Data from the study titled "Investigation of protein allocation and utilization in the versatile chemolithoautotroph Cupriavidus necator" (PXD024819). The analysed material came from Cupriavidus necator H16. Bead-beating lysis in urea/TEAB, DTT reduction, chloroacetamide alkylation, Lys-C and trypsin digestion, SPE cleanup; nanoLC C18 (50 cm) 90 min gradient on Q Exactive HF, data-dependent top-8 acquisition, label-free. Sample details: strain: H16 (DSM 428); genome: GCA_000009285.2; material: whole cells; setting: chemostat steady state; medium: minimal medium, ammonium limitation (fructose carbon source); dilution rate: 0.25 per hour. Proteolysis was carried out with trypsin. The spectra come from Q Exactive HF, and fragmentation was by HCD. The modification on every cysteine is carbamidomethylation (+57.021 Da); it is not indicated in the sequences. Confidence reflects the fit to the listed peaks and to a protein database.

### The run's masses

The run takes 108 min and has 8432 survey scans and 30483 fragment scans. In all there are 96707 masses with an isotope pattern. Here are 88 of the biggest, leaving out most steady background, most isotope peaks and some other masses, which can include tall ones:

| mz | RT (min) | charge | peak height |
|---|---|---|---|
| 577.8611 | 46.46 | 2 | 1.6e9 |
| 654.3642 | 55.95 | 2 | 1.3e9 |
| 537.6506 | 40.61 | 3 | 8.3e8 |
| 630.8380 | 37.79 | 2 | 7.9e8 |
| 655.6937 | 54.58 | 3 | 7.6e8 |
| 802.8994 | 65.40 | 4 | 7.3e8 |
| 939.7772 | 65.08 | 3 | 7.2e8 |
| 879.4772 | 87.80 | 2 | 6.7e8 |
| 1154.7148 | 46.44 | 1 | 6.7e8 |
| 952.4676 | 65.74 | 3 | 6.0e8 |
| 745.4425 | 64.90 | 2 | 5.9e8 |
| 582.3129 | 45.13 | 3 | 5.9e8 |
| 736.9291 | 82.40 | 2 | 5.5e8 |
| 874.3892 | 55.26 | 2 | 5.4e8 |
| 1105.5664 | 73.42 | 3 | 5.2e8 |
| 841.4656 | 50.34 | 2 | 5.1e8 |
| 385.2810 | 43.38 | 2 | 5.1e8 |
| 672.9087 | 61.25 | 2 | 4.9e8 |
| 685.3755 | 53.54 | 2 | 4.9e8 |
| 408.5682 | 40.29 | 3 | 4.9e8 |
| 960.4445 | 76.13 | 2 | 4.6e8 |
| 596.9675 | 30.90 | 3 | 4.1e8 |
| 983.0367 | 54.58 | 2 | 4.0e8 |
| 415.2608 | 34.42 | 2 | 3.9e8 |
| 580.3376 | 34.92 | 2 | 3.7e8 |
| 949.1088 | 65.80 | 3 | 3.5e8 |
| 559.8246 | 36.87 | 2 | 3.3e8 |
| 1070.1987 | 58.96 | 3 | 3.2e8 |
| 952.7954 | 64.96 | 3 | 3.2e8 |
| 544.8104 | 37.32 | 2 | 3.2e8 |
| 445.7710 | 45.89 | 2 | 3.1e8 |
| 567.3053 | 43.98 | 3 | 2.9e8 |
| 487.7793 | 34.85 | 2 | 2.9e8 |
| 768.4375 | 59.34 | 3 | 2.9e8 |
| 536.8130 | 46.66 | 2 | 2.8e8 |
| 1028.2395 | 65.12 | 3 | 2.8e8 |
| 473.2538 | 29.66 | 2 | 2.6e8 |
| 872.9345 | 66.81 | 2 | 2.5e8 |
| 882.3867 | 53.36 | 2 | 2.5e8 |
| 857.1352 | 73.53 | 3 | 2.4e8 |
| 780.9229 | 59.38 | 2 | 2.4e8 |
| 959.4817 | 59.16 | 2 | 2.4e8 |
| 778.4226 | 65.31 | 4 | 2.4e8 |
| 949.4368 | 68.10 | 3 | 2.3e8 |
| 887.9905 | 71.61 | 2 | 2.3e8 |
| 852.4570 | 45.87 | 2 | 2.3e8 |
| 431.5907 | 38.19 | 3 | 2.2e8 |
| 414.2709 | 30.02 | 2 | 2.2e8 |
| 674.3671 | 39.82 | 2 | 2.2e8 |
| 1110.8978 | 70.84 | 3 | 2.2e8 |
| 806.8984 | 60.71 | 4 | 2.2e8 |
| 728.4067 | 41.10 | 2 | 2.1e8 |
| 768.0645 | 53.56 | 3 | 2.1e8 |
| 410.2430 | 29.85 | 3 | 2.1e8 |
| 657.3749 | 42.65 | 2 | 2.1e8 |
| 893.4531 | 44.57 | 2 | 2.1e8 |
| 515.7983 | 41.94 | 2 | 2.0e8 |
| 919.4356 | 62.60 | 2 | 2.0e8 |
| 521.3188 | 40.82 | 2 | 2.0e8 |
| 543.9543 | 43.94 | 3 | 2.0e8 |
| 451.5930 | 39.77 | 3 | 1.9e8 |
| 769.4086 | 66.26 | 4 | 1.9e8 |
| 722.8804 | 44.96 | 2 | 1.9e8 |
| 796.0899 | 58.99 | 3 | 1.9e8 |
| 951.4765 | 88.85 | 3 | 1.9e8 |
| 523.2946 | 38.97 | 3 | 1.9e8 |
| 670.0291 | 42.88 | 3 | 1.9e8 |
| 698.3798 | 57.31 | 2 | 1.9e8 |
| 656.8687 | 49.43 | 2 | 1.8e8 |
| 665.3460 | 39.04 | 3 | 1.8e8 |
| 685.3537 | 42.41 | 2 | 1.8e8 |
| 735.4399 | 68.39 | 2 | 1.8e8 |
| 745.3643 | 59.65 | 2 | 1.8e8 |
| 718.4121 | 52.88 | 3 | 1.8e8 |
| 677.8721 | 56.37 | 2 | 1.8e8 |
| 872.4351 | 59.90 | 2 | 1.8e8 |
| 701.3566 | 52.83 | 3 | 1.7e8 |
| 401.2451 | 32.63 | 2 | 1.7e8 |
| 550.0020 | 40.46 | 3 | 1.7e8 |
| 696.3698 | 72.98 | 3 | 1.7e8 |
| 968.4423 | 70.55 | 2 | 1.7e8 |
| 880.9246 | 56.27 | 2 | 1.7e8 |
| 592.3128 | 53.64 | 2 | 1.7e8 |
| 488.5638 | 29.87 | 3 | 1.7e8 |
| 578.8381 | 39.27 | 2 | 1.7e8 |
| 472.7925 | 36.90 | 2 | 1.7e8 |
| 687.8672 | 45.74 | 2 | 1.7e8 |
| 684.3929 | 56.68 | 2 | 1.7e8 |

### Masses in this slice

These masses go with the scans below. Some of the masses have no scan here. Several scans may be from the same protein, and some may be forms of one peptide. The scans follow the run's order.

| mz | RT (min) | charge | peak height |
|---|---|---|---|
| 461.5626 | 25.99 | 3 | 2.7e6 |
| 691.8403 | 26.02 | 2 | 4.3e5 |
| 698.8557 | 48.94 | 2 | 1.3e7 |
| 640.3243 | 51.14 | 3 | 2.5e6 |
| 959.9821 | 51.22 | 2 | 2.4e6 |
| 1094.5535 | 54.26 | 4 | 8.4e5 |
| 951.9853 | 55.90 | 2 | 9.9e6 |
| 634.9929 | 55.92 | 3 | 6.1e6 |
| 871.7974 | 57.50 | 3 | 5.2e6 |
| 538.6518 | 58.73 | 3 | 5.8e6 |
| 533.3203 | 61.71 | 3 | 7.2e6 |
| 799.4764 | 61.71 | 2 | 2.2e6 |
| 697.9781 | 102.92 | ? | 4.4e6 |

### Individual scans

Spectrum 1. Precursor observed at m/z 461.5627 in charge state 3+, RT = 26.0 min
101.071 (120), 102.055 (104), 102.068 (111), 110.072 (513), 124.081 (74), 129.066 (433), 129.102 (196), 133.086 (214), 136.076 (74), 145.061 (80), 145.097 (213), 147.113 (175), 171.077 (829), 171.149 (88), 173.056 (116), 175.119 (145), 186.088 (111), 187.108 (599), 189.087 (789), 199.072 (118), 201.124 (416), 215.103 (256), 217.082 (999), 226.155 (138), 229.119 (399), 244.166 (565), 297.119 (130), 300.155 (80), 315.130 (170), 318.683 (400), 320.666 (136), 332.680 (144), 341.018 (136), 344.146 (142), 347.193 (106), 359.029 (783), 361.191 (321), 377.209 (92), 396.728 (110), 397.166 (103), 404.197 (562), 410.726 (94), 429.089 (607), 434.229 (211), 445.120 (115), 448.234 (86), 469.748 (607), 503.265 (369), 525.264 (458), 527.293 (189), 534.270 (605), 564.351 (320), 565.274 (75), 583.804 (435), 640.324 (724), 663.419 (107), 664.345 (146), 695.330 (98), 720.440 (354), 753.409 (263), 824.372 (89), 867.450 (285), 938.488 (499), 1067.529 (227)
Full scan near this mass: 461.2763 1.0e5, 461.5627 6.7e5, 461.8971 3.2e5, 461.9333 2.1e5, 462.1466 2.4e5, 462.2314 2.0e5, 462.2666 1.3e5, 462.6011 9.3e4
Proposed peptide: TDVEANLHVCPK (confidence 0.99)
Peak annotations: [(102.055, "imm E"), (110.072, "imm H"), (129.102, "y1-18"), (147.113, "y1"), (186.088, "internal-AN"), (187.108, "internal-DV-28"), (189.087, "a2"), (199.072, "b2-18"), (201.124, "internal-VE-28"), (215.103, "internal-DV"), (217.082, "b2"), (226.155, "y2-18"), (229.119, "internal-VE"), (244.166, "y2"), (297.119, "internal-EAN-18"), (300.155, "internal-VEA"), (315.130, "internal-EAN"), (320.666, "y5^2"), (344.146, "internal-DVE"), (377.209, "y6^2"), (397.166, "internal-HVC"), (404.197, "y3"), (434.229, "y7^2"), (469.748, "y8^2"), (503.265, "y4"), (525.264, "y9-18^2"), (534.270, "y9^2"), (583.804, "y10^2"), (640.324, "y5"), (753.409, "y6"), (867.450, "y7"), (938.488, "y8"), (1067.529, "y9")]

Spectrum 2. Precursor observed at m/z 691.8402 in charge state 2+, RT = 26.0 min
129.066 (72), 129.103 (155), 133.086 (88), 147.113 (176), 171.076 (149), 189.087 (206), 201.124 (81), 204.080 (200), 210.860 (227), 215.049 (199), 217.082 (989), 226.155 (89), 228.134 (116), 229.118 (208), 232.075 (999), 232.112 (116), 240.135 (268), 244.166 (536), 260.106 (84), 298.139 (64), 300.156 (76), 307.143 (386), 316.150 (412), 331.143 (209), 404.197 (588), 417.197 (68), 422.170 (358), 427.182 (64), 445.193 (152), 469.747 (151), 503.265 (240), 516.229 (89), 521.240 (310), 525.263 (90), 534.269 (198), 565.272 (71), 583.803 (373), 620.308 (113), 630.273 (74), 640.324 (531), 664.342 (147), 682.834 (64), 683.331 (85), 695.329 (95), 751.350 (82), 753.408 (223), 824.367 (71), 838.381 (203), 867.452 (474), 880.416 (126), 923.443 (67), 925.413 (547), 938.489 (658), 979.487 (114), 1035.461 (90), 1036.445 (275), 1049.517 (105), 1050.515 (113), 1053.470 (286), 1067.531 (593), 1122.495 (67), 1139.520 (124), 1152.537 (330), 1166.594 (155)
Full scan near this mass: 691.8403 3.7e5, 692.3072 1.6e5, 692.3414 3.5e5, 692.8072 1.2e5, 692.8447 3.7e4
The same neutral mass as scan 1, at another charge and at about the same time. Recurring here: scan 1's y5, y6, y7, y8, y8^2, y9, y9^2 and y10^2.
Proposed peptide: TDVEANLHVCPK (confidence 0.99)
Peak annotations: [(129.103, "y1-18"), (147.113, "y1"), (189.087, "a2"), (201.124, "internal-VE-28"), (217.082, "b2"), (226.155, "y2-18"), (228.134, "internal-NL"), (229.118, "internal-VE"), (232.112, "internal-VC-28"), (244.166, "y2"), (260.106, "internal-VC"), (298.139, "b3-18"), (300.156, "internal-VEA"), (316.150, "b3"), (404.197, "y3"), (417.197, "a4"), (427.182, "b4-18"), (445.193, "b4"), (469.747, "y8^2"), (503.265, "y4"), (516.229, "b5"), (525.263, "y9-18^2"), (534.269, "y9^2"), (583.803, "y10^2"), (630.273, "b6"), (640.324, "y5"), (682.834, "prec-18^2"), (683.331, "prec-17^2"), (753.408, "y6"), (867.452, "y7"), (880.416, "b8"), (938.489, "y8"), (979.487, "b9"), (1049.517, "y9-18"), (1050.515, "y9-18 isotope"), (1067.531, "y9"), (1122.495, "b10-17"), (1139.520, "b10"), (1166.594, "y10")]
Probable co-eluting peptide: ACVQSSMVVDCK (2+), giving b2 232.075, y2 307.143, b3 331.143, y3 422.170, y4 521.240, y5 620.308, y6 751.350, y7 838.381, y8 925.413, y9 1053.470, y10 1152.537

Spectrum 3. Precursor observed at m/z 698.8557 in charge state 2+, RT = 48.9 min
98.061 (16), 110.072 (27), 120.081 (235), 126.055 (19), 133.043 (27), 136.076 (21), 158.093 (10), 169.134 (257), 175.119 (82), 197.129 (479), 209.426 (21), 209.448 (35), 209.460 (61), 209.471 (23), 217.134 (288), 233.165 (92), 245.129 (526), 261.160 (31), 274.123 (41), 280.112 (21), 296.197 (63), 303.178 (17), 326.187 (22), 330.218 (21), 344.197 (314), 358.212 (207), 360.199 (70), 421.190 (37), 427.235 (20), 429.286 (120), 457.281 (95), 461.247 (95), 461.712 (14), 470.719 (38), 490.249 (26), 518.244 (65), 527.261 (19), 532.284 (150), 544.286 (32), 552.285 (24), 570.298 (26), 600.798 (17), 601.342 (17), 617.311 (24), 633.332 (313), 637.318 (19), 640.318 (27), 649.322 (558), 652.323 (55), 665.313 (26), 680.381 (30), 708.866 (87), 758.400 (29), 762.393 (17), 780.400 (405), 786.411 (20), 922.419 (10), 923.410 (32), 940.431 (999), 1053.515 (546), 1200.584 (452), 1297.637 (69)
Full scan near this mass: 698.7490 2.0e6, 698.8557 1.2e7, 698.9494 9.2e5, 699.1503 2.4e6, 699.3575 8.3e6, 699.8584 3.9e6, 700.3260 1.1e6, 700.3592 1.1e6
Proposed peptide: VPFICFTATGGAR (confidence 0.99)
Peak annotations: [(120.081, "imm F"), (133.043, "imm C(cam)"), (158.093, "y1-17"), (169.134, "a2"), (175.119, "y1"), (197.129, "b2"), (217.134, "internal-PF-28"), (233.165, "internal-FI-28"), (245.129, "internal-PF"), (261.160, "internal-FI"), (274.123, "internal-IC"), (303.178, "y3"), (326.187, "b3-18"), (344.197, "b3"), (358.212, "internal-PFI"), (360.199, "y4"), (421.190, "internal-FIC"), (429.286, "a4"), (457.281, "b4"), (461.247, "y5"), (461.712, "y9-18^2"), (470.719, "y9^2"), (518.244, "internal-PFIC"), (527.261, "y10^2"), (532.284, "y6"), (600.798, "y11^2"), (617.311, "b5"), (633.332, "y7"), (640.318, "y12-18^2"), (649.322, "y12^2"), (665.313, "internal-PFICF"), (762.393, "y8-18"), (780.400, "y8"), (922.419, "y9-18"), (923.410, "y9-17"), (940.431, "y9"), (1053.515, "y10"), (1200.584, "y11"), (1297.637, "y12")]

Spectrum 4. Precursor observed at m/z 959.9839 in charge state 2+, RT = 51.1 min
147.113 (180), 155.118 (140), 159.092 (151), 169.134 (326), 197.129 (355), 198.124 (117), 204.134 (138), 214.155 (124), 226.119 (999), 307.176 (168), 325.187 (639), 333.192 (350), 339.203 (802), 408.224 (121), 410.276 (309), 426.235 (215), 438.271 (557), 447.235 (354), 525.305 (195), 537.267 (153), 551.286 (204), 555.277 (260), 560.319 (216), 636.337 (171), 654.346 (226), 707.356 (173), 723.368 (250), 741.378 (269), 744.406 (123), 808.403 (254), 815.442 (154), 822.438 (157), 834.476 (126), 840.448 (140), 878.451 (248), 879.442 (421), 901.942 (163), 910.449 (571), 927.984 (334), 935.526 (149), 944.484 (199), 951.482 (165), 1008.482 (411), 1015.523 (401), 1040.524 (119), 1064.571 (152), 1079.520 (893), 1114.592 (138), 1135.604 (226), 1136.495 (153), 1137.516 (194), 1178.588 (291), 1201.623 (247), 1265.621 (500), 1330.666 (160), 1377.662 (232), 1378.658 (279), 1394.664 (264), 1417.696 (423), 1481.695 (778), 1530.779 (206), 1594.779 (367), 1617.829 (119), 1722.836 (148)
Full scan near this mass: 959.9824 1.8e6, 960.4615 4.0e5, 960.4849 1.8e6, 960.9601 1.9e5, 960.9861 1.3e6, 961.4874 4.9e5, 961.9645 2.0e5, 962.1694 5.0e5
Proposed peptide: VPQLSESVAEATM[Oxidation]LNWK (confidence 0.99)
Peak annotations: [(147.113, "y1"), (159.092, "imm W"), (169.134, "a2"), (197.129, "b2"), (198.124, "internal-PQ-28"), (226.119, "internal-PQ"), (307.176, "b3-18"), (325.187, "b3"), (333.192, "y2"), (339.203, "internal-PQL"), (410.276, "a4"), (426.235, "internal-PQLS"), (438.271, "b4"), (447.235, "y3"), (525.305, "b5"), (555.277, "internal-PQLSE"), (560.319, "y4"), (636.337, "b6-18"), (654.346, "b6"), (707.356, "y5"), (723.368, "b7-18"), (741.378, "b7"), (744.406, "y6-64"), (808.403, "y6"), (815.442, "y7-64"), (822.438, "b8-18"), (840.448, "b8"), (878.451, "y16-64^2"), (879.442, "y7"), (901.942, "y16-17^2"), (910.449, "y16^2"), (927.984, "prec-64^2"), (944.484, "y8-64"), (1008.482, "y8"), (1015.523, "y9-64"), (1040.524, "b10"), (1079.520, "y9"), (1114.592, "y10-64"), (1178.588, "y10"), (1201.623, "y11-64"), (1265.621, "y11"), (1330.666, "y12-64"), (1394.664, "y12"), (1417.696, "y13-64"), (1481.695, "y13"), (1530.779, "y14-64"), (1594.779, "y14"), (1722.836, "y15")]

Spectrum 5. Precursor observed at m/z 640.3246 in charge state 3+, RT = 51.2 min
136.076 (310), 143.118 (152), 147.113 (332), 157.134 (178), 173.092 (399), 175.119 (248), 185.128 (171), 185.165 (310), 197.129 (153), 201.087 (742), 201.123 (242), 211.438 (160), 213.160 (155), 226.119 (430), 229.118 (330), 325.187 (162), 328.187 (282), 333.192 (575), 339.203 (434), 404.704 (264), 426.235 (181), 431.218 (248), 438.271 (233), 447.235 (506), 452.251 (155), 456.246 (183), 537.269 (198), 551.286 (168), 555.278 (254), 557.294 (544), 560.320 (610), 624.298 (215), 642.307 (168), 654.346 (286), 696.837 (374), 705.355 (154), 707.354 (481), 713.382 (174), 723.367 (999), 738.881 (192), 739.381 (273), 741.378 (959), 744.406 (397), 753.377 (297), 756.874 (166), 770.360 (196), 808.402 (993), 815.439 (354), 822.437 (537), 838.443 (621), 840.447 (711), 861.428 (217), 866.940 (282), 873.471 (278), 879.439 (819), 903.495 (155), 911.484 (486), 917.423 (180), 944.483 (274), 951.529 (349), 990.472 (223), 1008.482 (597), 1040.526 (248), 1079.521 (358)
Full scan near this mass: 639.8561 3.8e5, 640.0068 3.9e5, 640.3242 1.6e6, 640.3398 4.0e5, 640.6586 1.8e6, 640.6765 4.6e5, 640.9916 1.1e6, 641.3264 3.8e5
Same neutral mass as scan 4, at another charge and at about the same time. Shared peaks include that scan's y2, y3, y4, y5, y6, y7, y8 and y9.
Proposed peptide: VPQLSESVAEATM[Oxidation]LNWK (confidence 0.95)
Peak annotations: [(147.113, "y1"), (173.092, "internal-AT"), (197.129, "b2"), (201.087, "internal-AE"), (201.123, "internal-LS"), (226.119, "internal-PQ"), (325.187, "b3"), (333.192, "y2"), (339.203, "internal-PQL"), (404.704, "y6^2"), (426.235, "internal-PQLS"), (431.218, "y7-18^2"), (438.271, "b4"), (447.235, "y3"), (555.278, "internal-PQLSE"), (560.320, "y4"), (642.307, "internal-PQLSES"), (654.346, "b6"), (707.354, "y5"), (713.382, "a7"), (723.367, "b7-18"), (741.378, "b7"), (744.406, "y6-64"), (808.402, "y6"), (815.439, "y7-64"), (822.437, "b8-18"), (840.447, "b8"), (861.428, "y7-18"), (879.439, "y7"), (911.484, "b9"), (944.483, "y8-64"), (990.472, "y8-18"), (1008.482, "y8"), (1040.526, "b10"), (1079.521, "y9")]

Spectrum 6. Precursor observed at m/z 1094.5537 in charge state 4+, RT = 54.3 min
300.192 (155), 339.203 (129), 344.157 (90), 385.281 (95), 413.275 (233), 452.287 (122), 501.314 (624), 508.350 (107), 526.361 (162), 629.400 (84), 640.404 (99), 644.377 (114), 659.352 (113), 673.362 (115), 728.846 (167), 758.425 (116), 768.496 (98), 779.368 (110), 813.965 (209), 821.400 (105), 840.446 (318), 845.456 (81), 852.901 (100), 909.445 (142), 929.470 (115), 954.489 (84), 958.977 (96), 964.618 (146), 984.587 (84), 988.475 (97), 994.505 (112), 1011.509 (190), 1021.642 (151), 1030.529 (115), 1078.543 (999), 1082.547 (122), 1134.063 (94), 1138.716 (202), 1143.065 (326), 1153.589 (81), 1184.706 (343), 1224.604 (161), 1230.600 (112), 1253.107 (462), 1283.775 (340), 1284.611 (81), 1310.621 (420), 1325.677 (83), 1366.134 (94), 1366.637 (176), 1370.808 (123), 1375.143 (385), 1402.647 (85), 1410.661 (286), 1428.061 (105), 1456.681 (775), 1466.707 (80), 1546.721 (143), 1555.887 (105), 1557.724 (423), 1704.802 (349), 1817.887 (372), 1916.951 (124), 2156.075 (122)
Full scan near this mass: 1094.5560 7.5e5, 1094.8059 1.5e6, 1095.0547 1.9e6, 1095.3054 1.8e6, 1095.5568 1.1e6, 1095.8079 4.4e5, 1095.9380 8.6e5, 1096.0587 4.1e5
Proposed peptide: VTVLLNKPVGYVSGQAEDGYEPAAVLFTPENQWEGDPTRK (confidence 0.99)
Peak annotations: [(300.192, "b3"), (339.203, "internal-PAAV"), (344.157, "internal-SGQA"), (385.281, "a4"), (413.275, "b4"), (452.287, "internal-PAAVL"), (501.314, "y4"), (508.350, "b5-18"), (526.361, "b5"), (640.404, "b6"), (673.362, "y6"), (728.846, "y12^2"), (768.496, "b7"), (779.368, "y13^2"), (813.965, "b16^2"), (852.901, "y14^2"), (909.445, "y15^2"), (958.977, "y16^2"), (964.618, "b9"), (994.505, "y17^2"), (1021.642, "b10"), (1078.543, "y19^2"), (1134.063, "y20-18^2"), (1143.065, "y20^2"), (1184.706, "b11"), (1224.604, "y21^2"), (1253.107, "y22^2"), (1283.775, "b12"), (1310.621, "y23^2"), (1366.134, "y24-18^2"), (1366.637, "y24-17^2"), (1370.808, "b13"), (1375.143, "y24^2"), (1410.661, "y25^2"), (1456.681, "y12"), (1546.721, "y28^2"), (1555.887, "b15"), (1557.724, "y13"), (1704.802, "y14"), (1817.887, "y15"), (1916.951, "y16"), (2156.075, "y19")]

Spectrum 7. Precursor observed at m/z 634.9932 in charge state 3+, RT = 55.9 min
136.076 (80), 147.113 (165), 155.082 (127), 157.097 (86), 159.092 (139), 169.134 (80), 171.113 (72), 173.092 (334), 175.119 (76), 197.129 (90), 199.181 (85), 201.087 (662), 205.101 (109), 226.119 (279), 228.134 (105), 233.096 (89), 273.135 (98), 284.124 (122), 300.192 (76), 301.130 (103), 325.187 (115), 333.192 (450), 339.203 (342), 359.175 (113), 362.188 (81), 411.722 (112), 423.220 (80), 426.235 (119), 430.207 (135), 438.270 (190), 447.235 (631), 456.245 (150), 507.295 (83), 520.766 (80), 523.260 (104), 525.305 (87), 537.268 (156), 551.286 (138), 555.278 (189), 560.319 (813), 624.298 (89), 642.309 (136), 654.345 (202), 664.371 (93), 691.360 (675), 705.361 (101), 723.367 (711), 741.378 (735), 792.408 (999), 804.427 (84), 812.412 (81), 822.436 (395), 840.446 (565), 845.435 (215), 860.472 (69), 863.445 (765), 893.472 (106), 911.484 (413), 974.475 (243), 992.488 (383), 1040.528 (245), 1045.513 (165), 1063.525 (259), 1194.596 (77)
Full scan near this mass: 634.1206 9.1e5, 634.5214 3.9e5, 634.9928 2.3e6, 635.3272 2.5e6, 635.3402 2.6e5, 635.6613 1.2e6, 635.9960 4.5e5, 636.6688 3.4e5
Against scan 5, this peptide measures about 15.99 Da lighter. The peaks in common include scan 5's b7, b8, b9, b10, y1, y2, y3 and y4. Moved by the same mass: that scan's y5 to 691.360, y6 to 792.408, y7 to 863.445, y8 to 992.488, y9 to 1063.525.
Proposed peptide: VPQLSESVAEATMLNWK (confidence 0.65); else PVQLSESVAEATMLNWK (confidence 0.35)
The order of two neighbouring residues is in doubt.
Peak annotations under the best match: [(147.113, "y1"), (155.082, "internal-AT-18"), (159.092, "imm W"), (169.134, "a2"), (171.113, "internal-VA"), (173.092, "internal-AT"), (197.129, "b2"), (201.087, "internal-AE"), (205.101, "internal-TM-28"), (226.119, "internal-PQ"), (228.134, "internal-LN"), (233.096, "internal-TM"), (273.135, "internal-NW-28"), (301.130, "internal-NW"), (325.187, "b3"), (333.192, "y2"), (339.203, "internal-PQL"), (359.175, "internal-MLN"), (423.220, "y7-18^2"), (426.235, "internal-PQLS"), (430.207, "y3-17"), (438.270, "b4"), (447.235, "y3"), (507.295, "b5-18"), (523.260, "y9-18^2"), (525.305, "b5"), (555.278, "internal-PQLSE"), (560.319, "y4"), (642.309, "internal-PQLSES"), (654.345, "b6"), (691.360, "y5"), (723.367, "b7-18"), (741.378, "b7"), (792.408, "y6"), (822.436, "b8-18"), (840.446, "b8"), (845.435, "y7-18"), (863.445, "y7"), (893.472, "b9-18"), (911.484, "b9"), (974.475, "y8-18"), (992.488, "y8"), (1040.528, "b10"), (1045.513, "y9-18"), (1063.525, "y9"), (1194.596, "b12-18")]

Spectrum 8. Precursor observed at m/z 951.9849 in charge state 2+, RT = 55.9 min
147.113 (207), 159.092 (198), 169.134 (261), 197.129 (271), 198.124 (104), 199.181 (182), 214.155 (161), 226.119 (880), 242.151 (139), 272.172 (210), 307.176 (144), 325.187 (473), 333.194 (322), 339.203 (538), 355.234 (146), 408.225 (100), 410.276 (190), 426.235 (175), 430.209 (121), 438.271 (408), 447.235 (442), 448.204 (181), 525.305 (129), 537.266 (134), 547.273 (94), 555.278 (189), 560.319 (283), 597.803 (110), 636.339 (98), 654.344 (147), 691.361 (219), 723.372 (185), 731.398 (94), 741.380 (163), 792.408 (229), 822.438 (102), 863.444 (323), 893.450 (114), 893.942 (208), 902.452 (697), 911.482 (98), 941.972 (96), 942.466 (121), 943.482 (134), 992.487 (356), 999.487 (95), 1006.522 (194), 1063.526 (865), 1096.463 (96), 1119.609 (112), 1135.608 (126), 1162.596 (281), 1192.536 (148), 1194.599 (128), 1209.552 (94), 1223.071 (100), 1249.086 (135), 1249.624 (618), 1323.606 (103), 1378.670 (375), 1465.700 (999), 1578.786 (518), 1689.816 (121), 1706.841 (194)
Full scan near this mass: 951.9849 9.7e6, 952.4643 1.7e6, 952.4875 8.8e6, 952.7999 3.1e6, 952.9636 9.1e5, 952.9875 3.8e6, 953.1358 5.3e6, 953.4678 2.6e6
Against scan 5, this peptide measures about 16.00 Da lighter. Recurring here: scan 5's b4, b6, b7, b9, y1, y2, y3 and y4. Shifted by that mass: scan 5's y5 to 691.361, y6 to 792.408, y7 to 863.444, y8 to 992.487, y9 to 1063.526.
Proposed peptide: VPQLSESVAEATMLNWK (confidence 0.99)
Peak annotations: [(147.113, "y1"), (159.092, "imm W"), (169.134, "a2"), (197.129, "b2"), (198.124, "internal-PQ-28"), (214.155, "internal-QL-28"), (226.119, "internal-PQ"), (242.151, "internal-QL"), (307.176, "b3-18"), (325.187, "b3"), (333.194, "y2"), (339.203, "internal-PQL"), (410.276, "a4"), (426.235, "internal-PQLS"), (430.209, "y3-17"), (438.271, "b4"), (447.235, "y3"), (525.305, "b5"), (555.278, "internal-PQLSE"), (560.319, "y4"), (636.339, "b6-18"), (654.344, "b6"), (691.361, "y5"), (723.372, "b7-18"), (741.380, "b7"), (792.408, "y6"), (822.438, "b8-18"), (863.444, "y7"), (893.450, "y16-18^2"), (893.942, "y16-17^2"), (902.452, "y16^2"), (911.482, "b9"), (992.487, "y8"), (1063.526, "y9"), (1162.596, "y10"), (1194.599, "b12-18"), (1249.624, "y11"), (1378.670, "y12"), (1465.700, "y13"), (1578.786, "y14"), (1689.816, "y15-17"), (1706.841, "y15")]

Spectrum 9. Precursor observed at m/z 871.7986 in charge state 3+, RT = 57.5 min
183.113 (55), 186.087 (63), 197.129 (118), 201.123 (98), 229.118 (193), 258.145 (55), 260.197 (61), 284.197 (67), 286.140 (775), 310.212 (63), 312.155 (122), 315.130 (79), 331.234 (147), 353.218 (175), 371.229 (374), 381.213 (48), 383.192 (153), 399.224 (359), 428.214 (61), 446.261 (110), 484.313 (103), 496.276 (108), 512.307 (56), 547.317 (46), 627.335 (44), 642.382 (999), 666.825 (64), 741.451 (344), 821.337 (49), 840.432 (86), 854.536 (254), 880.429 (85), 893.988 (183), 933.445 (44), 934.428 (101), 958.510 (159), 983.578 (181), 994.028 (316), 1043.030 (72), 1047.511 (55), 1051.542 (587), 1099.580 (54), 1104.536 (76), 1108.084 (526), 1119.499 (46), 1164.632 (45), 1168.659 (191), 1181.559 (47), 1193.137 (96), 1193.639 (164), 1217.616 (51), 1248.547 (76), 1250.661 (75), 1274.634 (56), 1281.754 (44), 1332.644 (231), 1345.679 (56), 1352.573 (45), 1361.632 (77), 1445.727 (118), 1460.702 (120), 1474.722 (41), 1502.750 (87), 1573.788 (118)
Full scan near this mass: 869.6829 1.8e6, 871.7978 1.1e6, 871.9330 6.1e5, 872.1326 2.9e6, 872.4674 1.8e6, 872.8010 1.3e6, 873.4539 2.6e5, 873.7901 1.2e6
Proposed peptide: LDGLLDAEGRYEIGQEIVPVDALK (confidence 0.99)
Peak annotations: [(186.087, "internal-GQ"), (197.129, "internal-VP"), (201.123, "a2"), (229.118, "b2"), (258.145, "a3"), (260.197, "y2"), (284.197, "internal-GLL"), (286.140, "b3"), (310.212, "internal-IVP"), (312.155, "internal-PVD"), (315.130, "internal-GQE"), (331.234, "y3"), (371.229, "y7^2"), (381.213, "b4-18"), (383.192, "internal-PVDA"), (399.224, "b4"), (428.214, "internal-EIGQ"), (446.261, "y4"), (484.313, "a5"), (496.276, "internal-PVDAL"), (512.307, "b5"), (547.317, "y10-18^2"), (627.335, "b6"), (642.382, "y6"), (666.825, "b12^2"), (741.451, "y7"), (854.536, "y8"), (880.429, "b16^2"), (893.988, "y16^2"), (958.510, "y17^2"), (983.578, "y9"), (994.028, "y18^2"), (1043.030, "y19-17^2"), (1051.542, "y19^2"), (1099.580, "y20-17^2"), (1108.084, "y20^2"), (1164.632, "y21^2"), (1168.659, "y11"), (1193.137, "y22^2"), (1193.639, "y22^2 isotope"), (1250.661, "y23^2"), (1332.644, "b12"), (1445.727, "b13"), (1502.750, "b14")]

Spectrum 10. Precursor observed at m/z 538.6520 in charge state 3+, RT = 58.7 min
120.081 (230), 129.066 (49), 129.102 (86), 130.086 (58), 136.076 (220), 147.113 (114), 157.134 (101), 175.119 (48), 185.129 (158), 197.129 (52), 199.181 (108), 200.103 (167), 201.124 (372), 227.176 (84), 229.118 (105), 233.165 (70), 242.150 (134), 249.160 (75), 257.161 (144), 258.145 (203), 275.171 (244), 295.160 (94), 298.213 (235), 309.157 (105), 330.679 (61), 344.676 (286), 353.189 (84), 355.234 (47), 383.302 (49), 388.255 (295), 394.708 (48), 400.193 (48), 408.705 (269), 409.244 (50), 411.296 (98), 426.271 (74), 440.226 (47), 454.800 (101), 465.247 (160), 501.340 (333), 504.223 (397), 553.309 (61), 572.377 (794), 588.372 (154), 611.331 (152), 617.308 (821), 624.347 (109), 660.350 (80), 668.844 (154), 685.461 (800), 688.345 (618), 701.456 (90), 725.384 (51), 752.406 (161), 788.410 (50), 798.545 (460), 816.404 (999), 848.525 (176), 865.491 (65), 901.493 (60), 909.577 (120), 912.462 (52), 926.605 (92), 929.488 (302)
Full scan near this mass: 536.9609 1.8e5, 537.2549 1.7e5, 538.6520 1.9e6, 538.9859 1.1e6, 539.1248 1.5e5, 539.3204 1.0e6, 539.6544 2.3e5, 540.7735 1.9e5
Proposed peptide: M[Oxidation]RAELAQLLALLQK (confidence 0.99)
Peak annotations: [(129.102, "y1-18"), (130.086, "y1-17"), (147.113, "y1"), (157.134, "internal-LA-28"), (185.129, "internal-LA"), (199.181, "internal-LL-28"), (200.103, "internal-AQ"), (227.176, "internal-LL"), (242.150, "internal-QL"), (257.161, "y2-18"), (258.145, "y2-17"), (275.171, "y2"), (298.213, "internal-LLA"), (309.157, "b5^2"), (344.676, "b6^2"), (355.234, "internal-QLL"), (388.255, "y3"), (400.193, "b7-17^2"), (408.705, "b7^2"), (411.296, "internal-LLAL"), (426.271, "internal-LAQL"), (440.226, "b4-64"), (465.247, "b8^2"), (501.340, "y4"), (504.223, "b4"), (553.309, "b5-64"), (572.377, "y5"), (617.308, "b5"), (624.347, "b6-64"), (660.350, "a6"), (685.461, "y6"), (688.345, "b6"), (752.406, "b7-64"), (788.410, "a7"), (798.545, "y7"), (816.404, "b7"), (865.491, "b8-64"), (901.493, "a8"), (909.577, "y8-17"), (912.462, "b8-17"), (926.605, "y8"), (929.488, "b8")]

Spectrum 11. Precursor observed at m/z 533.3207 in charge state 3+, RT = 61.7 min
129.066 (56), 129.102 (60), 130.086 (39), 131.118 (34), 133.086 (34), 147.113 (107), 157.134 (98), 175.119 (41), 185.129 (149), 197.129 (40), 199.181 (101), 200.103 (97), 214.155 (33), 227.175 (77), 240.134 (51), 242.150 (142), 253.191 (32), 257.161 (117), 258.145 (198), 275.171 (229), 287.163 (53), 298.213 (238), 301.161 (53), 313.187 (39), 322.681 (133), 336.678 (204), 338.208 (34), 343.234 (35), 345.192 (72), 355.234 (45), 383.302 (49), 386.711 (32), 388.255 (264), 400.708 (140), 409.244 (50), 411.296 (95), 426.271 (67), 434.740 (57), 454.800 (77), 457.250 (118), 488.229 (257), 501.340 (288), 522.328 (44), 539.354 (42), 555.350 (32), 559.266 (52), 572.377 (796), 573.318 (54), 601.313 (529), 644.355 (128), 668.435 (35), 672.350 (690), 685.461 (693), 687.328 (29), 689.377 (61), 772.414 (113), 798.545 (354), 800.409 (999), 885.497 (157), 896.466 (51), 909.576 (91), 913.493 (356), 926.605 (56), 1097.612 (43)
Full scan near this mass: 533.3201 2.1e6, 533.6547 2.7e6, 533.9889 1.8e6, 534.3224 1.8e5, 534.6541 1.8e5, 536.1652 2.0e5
Relative to scan 10, this peptide measures about 15.99 Da lighter. Recurring here: scan 10's y1, y2, y3, y4, y5, y6, y7 and y8. Shifted by that mass, divided by the ion's charge: scan 10's b4 to 488.229, b5 to 601.313, b5^2 to 301.161, b6 to 672.350, b6^2 to 336.678.
Proposed peptide: MRAELAQLLALLQK (confidence 0.99)
Peak annotations: [(129.102, "y1-18"), (130.086, "y1-17"), (147.113, "y1"), (157.134, "internal-LA-28"), (185.129, "internal-LA"), (199.181, "internal-LL-28"), (200.103, "internal-AQ"), (214.155, "internal-QL-28"), (227.175, "internal-LL"), (242.150, "internal-QL"), (257.161, "y2-18"), (258.145, "y2-17"), (275.171, "y2"), (298.213, "internal-LLA"), (301.161, "b5^2"), (313.187, "internal-LAQ"), (336.678, "b6^2"), (343.234, "y6^2"), (355.234, "internal-QLL"), (388.255, "y3"), (400.708, "b7^2"), (411.296, "internal-LLAL"), (426.271, "internal-LAQL"), (457.250, "b8^2"), (488.229, "b4"), (501.340, "y4"), (555.350, "y5-17"), (572.377, "y5"), (573.318, "a5"), (601.313, "b5"), (644.355, "a6"), (668.435, "y6-17"), (672.350, "b6"), (685.461, "y6"), (772.414, "a7"), (798.545, "y7"), (800.409, "b7"), (885.497, "a8"), (896.466, "b8-17"), (909.576, "y8-17"), (913.493, "b8"), (926.605, "y8"), (1097.612, "b10")]

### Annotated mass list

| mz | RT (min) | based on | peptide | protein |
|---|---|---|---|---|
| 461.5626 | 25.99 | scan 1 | TDVEANLHVCPK | accD |
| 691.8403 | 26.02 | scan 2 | TDVEANLHVCPK | accD |
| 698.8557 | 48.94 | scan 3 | VPFICFTATGGAR | accD |
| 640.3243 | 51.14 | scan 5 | VPQLSESVAEATM[Oxidation]LNWK | sucB |
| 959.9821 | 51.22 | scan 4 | VPQLSESVAEATM[Oxidation]LNWK | sucB |
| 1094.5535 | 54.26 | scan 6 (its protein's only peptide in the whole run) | VTVLLNKPVGYVSGQAEDGYEPAAVLFTPENQWEGDPTRK | rsuA1 (rests on one peptide) |
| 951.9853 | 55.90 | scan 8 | VPQLSESVAEATMLNWK | sucB |
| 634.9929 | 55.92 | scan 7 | VPQLSESVAEATMLNWK (uncertain) | sucB, if the peptide is right |
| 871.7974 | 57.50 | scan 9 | LDGLLDAEGRYEIGQEIVPVDALK | accD |
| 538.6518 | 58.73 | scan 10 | M[Oxidation]RAELAQLLALLQK | accD |
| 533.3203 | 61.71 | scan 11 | MRAELAQLLALLQK | accD |
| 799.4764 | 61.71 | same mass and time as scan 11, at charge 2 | MRAELAQLLALLQK | accD |
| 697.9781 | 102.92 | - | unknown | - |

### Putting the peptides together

- Scans 1, 2, 3, 9, 10 and 11: 4 peptides of Acetyl-coenzyme A carboxylase carboxyl transferase subunit beta (accD, Q0K8H8). These scans cover residues 41-52, 65-88, 158-170 and 270-283 of its 290 residues.